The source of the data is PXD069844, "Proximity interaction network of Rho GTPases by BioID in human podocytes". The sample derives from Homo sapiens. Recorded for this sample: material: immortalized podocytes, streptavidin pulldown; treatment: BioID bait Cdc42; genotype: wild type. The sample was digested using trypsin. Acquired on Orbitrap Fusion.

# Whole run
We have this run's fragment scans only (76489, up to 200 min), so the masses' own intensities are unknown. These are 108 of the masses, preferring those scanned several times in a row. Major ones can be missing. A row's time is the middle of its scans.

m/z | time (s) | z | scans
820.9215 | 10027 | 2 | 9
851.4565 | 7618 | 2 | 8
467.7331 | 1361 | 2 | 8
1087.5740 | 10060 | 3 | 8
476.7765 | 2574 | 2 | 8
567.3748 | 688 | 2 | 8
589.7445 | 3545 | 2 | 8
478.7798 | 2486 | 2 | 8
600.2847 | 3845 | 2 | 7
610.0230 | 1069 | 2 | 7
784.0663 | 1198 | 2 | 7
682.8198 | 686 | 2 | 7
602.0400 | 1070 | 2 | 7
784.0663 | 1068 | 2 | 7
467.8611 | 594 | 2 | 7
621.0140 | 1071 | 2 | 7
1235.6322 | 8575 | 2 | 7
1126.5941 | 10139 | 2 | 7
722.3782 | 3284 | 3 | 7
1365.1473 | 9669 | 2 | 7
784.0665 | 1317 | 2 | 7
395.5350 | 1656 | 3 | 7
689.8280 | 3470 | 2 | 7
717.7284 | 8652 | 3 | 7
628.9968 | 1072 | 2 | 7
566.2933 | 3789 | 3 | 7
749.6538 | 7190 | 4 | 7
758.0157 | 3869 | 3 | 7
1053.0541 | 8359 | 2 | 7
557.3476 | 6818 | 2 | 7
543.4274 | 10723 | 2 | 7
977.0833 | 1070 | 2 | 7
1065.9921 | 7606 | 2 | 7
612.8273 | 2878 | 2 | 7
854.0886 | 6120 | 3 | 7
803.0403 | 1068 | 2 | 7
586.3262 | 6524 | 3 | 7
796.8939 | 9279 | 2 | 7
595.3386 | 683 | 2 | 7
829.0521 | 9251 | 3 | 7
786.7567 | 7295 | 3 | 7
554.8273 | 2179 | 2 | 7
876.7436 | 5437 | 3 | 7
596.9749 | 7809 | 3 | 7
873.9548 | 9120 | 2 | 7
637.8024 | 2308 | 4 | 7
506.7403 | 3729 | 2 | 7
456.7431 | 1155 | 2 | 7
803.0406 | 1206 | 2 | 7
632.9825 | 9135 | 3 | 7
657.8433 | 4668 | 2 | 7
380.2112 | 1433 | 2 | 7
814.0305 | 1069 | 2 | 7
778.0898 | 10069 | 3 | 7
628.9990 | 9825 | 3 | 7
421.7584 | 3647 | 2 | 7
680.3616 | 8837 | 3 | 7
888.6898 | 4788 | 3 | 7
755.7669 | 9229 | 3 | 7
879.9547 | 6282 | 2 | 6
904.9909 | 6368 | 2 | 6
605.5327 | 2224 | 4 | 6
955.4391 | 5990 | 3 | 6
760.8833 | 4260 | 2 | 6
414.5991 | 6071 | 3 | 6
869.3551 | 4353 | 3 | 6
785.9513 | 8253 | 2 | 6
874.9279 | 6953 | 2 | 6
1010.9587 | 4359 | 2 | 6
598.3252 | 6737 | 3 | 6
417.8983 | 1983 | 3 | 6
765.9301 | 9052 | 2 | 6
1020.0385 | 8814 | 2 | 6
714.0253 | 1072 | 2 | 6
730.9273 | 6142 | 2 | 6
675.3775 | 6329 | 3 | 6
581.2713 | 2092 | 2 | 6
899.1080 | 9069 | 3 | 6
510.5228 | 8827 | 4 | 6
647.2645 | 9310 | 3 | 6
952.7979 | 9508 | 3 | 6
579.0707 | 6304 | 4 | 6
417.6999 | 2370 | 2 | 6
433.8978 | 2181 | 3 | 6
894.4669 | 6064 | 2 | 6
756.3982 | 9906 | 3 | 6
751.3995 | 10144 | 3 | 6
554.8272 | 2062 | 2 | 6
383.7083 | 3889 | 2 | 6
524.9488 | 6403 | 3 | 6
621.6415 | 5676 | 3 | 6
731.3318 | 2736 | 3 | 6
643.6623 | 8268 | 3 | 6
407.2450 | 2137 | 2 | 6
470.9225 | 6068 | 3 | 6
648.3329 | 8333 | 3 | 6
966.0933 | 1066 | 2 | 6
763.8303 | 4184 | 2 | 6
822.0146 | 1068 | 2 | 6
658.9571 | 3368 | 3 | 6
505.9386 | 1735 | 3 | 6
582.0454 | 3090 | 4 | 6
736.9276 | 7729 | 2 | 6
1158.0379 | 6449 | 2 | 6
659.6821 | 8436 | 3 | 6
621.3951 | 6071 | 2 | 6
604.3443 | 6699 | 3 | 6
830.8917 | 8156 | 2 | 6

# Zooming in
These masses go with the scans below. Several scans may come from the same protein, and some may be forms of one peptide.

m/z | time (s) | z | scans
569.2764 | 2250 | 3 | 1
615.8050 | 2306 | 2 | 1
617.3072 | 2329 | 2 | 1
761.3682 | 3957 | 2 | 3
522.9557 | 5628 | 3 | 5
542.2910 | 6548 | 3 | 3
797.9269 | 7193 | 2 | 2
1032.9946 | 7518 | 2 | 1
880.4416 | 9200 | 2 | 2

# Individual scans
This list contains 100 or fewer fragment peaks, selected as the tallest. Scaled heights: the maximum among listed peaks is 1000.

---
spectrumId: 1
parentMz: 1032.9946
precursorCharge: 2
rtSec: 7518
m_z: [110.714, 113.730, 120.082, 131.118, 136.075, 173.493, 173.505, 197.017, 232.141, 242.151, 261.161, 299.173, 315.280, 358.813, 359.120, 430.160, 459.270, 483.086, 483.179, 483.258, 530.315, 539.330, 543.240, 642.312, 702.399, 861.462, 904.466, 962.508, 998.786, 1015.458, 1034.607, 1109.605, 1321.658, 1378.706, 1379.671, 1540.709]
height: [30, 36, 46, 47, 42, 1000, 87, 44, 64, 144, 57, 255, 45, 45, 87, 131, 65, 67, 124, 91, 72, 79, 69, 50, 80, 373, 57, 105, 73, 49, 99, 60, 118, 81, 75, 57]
Fragment ions:
232.141 y2
459.270 y4
861.462 y8
962.508 y9
1321.658 y12
242.151 b2
299.173 b3
120.082 imm F
Putative IDs: {"LQGINC(+58.01)GPDFTPSFANLGR": 0.90}
Protein: Eukaryotic translation initiation factor 4 gamma 1 (EIF4G1, Q04637)

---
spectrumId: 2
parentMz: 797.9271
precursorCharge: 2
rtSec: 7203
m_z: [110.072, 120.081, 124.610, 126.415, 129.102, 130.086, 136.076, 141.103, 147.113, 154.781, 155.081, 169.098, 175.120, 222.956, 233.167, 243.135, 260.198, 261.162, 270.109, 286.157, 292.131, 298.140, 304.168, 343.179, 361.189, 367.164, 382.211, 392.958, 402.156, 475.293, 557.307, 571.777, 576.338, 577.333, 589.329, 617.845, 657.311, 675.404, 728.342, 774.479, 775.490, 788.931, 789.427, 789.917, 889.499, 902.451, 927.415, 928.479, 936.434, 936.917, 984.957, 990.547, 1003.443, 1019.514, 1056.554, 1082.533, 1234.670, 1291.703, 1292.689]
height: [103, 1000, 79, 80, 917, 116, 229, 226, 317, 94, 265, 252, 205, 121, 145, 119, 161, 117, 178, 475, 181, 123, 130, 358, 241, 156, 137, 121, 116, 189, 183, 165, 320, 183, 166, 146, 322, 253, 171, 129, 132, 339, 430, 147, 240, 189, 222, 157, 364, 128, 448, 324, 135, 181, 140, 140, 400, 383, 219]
Fragment ions:
147.113 y1
260.198 y2
475.293 y4
576.338 y5
675.404 y6
774.479 y7
889.499 y8
990.547 y9
1234.670 y11
617.845 y11++
1291.703 y12
304.168 b2
361.189 b3
1019.514 b9
129.102 y1-H2O
130.086 y1-NH3
286.157 b2-H2O
343.179 b3-H2O
902.451 b8-H2O
788.931 prec-H2O++
789.427 prec-NH3++
155.081 GP internal
120.081 imm F
Putative IDs: {"(+27.99)-FKGPFTDVVTTNLK": 0.85, "none of these": 0.15}
Protein: Vesicle-associated membrane protein-associated protein A (VAPA, Q9P0L0)

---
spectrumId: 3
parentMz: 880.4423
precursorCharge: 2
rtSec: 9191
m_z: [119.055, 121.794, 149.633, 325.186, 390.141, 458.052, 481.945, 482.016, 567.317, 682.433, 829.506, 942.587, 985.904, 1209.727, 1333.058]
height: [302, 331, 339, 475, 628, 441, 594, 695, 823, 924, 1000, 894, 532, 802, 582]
Fragment ions:
682.433 y6
829.506 y7
942.587 y8
1209.727 y11
Putative IDs: {"LC(+58.01)DC(+58.01)PGLIFPSLLPR": 0.90}
Protein: Guanine nucleotide-binding protein-like 1 (GNL1, P36915)

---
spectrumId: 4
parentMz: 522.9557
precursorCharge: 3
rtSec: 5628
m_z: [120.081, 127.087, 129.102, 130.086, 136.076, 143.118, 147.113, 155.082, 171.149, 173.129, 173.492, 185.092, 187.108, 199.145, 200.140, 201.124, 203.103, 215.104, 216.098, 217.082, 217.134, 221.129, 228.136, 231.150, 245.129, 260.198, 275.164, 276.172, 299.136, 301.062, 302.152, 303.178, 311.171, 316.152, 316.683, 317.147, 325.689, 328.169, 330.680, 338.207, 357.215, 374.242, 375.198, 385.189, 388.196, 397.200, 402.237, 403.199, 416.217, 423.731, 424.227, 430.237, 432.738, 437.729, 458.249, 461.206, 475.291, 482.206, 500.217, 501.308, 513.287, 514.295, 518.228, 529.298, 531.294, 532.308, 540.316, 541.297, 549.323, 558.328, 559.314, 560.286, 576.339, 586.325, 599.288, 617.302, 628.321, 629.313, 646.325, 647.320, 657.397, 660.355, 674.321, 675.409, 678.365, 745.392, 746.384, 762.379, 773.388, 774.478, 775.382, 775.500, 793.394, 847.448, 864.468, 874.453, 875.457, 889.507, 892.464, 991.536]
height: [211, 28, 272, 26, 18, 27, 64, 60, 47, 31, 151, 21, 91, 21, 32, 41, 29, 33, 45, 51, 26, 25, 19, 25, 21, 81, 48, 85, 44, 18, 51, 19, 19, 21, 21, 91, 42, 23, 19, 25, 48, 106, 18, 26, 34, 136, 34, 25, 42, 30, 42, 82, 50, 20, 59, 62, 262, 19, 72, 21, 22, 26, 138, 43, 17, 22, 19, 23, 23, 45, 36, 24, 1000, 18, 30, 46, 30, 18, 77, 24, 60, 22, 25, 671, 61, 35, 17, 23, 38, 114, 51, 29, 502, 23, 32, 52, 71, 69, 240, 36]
Against scan 2, this peptide measures about 27.99 Da lighter. Recurring here: that scan's y1, y2, y4, y5, y6, y7 and y8. Shifted by that mass: that scan's b2 to 276.172, b9 to 991.536.
Fragment ions:
147.113 y1
260.198 y2
374.242 y3
475.291 y4
576.339 y5
675.409 y6
338.207 y6++
774.478 y7
889.507 y8
276.172 b2
678.365 b6
793.394 b7
397.200 b7++
892.464 b8
991.536 b9
129.102 y1-H2O
130.086 y1-NH3
357.215 y3-NH3
558.328 y5-H2O
559.314 y5-NH3
657.397 y6-H2O
560.286 b5-NH3
660.355 b6-H2O
330.680 b6-H2O++
775.382 b7-H2O
388.196 b7-H2O++
874.453 b8-H2O
437.729 b8-H2O++
864.468 a8
127.087 GP-CO internal
155.082 GP internal
171.149 VV-CO internal
173.129 VT-CO internal
185.092 TT-H2O internal
187.108 DV-CO internal
199.145 VV internal
200.140 NL-CO internal
201.124 VT internal
203.103 TT internal
215.104 DV internal
216.098 TN internal
217.082 TD internal
217.134 PF-CO internal
228.136 NL internal
245.129 PF internal
299.136 TTN-H2O internal
302.152 GPF internal
316.152 TDV internal
317.147 TTN internal
403.199 GPFT internal
416.217 VTTN internal
461.206 PFTD internal
120.081 imm F
Putative IDs: {"FKGPFTDVVTTNLK": 0.98}
Protein: Vesicle-associated membrane protein-associated protein A (VAPA, Q9P0L0)

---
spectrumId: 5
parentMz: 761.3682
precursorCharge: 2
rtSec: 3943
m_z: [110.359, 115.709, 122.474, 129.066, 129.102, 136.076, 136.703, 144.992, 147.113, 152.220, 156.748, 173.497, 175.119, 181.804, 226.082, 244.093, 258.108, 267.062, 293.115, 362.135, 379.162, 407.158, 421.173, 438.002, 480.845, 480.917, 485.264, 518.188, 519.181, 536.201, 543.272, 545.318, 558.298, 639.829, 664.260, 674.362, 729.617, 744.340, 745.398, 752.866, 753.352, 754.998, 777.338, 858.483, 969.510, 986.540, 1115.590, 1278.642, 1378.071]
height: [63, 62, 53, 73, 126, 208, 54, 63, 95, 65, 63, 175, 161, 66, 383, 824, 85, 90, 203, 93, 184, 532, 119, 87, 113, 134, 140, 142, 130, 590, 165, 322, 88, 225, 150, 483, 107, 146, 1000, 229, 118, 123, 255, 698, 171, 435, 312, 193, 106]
Fragment ions:
147.113 y1
545.318 y4
674.362 y5
745.398 y6
858.483 y7
986.540 y8
1115.590 y9
558.298 y9++
1278.642 y10
639.829 y10++
244.093 b2
407.158 b3
536.201 b4
664.260 b5
777.338 b6
129.102 y1-H2O
969.510 y8-NH3
485.264 y8-NH3++
226.082 b2-H2O
518.188 b4-H2O
519.181 b4-NH3
379.162 a3
752.866 prec-NH3++
258.108 EQ internal
293.115 YE internal
421.173 QYE internal
136.076 imm Y
Putative IDs: {"(+27.99)-SQYEQLAEQNRK": 0.90}
Protein: Keratin, type I cytoskeletal 10 (KRT10, P13645) (or a close relative), a common contaminant

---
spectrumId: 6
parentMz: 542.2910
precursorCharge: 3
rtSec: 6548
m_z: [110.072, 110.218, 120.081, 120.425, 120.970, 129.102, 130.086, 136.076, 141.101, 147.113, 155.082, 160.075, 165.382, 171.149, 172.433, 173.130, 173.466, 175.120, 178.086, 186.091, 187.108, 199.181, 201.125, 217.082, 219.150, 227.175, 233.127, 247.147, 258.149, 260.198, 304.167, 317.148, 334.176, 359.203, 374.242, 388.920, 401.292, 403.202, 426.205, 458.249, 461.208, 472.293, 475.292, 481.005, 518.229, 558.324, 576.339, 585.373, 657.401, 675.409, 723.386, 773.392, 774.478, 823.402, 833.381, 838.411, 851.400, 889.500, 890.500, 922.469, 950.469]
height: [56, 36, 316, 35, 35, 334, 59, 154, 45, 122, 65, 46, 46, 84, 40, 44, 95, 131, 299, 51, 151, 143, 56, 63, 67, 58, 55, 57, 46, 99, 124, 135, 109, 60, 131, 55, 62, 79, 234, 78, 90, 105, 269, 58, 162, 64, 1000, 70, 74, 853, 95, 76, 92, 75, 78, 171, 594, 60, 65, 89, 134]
Relative to scan 4, this peptide measures about 58.01 Da heavier. Recurring here: that scan's y1, y2, y3, y4, y5, y6, y7 and y8. Shifted by that mass, divided by the ion's charge: scan 4's b2 to 334.176, b7 to 851.400, b7++ to 426.205, b8 to 950.469.
Fragment ions:
147.113 y1
260.198 y2
374.242 y3
475.292 y4
576.339 y5
675.409 y6
774.478 y7
889.500 y8
334.176 b2
851.400 b7
426.205 b7++
950.469 b8
129.102 y1-H2O
130.086 y1-NH3
558.324 y5-H2O
657.401 y6-H2O
317.148 b2-NH3
833.381 b7-H2O
823.402 a7
922.469 a8
155.082 GP internal
173.130 VT-CO internal
201.125 VT internal
217.082 TD internal
403.202 GPFT internal
461.208 PFTD internal
120.081 imm F
890.500 y8 isotope
Putative IDs: {"FK(+58.01)GPFTDVVTTNLK": 0.70, "none of these": 0.30}
Protein: Vesicle-associated membrane protein-associated protein A (VAPA, Q9P0L0), if the peptide is right

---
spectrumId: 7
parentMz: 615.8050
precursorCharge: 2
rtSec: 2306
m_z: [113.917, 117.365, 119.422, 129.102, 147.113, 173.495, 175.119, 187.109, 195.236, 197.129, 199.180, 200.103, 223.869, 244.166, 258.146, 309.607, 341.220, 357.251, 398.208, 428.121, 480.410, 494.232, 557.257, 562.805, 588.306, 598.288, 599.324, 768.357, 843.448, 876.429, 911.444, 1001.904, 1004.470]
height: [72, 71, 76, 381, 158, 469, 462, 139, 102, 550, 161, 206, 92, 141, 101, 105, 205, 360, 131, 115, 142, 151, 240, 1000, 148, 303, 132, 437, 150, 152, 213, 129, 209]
Fragment ions: nothing assigned
Putative IDs: no reliable match

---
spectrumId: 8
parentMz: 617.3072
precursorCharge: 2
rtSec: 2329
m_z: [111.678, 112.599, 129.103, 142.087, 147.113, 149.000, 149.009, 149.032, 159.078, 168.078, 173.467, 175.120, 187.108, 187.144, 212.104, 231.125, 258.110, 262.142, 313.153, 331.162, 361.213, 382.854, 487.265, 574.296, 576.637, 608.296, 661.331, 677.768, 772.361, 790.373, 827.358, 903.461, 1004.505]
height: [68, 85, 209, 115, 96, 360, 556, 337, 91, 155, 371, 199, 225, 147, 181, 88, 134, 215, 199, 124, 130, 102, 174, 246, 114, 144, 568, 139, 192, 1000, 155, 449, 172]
Fragment ions:
175.120 y1
487.265 y5
574.296 y6
661.331 y7
790.373 y8
903.461 y9
1004.505 y10
159.078 b2
331.162 b4
772.361 y8-H2O
212.104 b3-H2O
313.153 b4-H2O
Putative IDs: {"ASATLESSSGPAR": 0.99}
Protein: DDB1- and CUL4-associated factor 12-like protein 1 (DCAF12L1, Q5VU92)

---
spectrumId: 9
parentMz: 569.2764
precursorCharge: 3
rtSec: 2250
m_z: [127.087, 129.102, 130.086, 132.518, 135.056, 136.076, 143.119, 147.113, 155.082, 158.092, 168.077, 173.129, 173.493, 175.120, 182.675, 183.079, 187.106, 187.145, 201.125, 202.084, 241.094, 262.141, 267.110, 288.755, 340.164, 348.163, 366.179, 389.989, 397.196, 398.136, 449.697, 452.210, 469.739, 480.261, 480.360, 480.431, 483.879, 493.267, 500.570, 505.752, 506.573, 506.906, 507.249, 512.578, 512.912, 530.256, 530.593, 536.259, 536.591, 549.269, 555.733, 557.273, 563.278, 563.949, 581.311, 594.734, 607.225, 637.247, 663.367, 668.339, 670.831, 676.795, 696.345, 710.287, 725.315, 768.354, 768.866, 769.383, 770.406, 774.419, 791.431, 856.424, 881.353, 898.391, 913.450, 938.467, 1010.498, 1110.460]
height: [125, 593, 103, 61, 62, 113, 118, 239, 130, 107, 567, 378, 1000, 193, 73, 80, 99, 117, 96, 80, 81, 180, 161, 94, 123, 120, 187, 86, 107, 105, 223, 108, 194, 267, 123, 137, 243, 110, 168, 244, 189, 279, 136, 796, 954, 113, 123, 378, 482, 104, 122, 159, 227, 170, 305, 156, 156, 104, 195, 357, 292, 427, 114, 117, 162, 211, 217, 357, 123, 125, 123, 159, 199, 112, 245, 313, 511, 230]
Fragment ions: nothing assigned
Putative IDs: not identified

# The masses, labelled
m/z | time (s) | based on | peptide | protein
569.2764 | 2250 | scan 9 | unknown | -
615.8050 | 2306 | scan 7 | unknown | -
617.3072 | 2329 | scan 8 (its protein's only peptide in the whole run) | ASATLESSSGPAR | DCAF12L1 (rests on one peptide)
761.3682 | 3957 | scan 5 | (+27.99)-SQYEQLAEQNRK | KRT10 (or a close relative), a contaminant
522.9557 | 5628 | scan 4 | FKGPFTDVVTTNLK | VAPA
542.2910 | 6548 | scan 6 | FK(+58.01)GPFTDVVTTNLK (uncertain) | VAPA, if the peptide is right
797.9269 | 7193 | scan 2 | (+27.99)-FKGPFTDVVTTNLK | VAPA
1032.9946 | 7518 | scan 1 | LQGINC(+58.01)GPDFTPSFANLGR | EIF4G1
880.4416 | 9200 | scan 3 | LC(+58.01)DC(+58.01)PGLIFPSLLPR | GNL1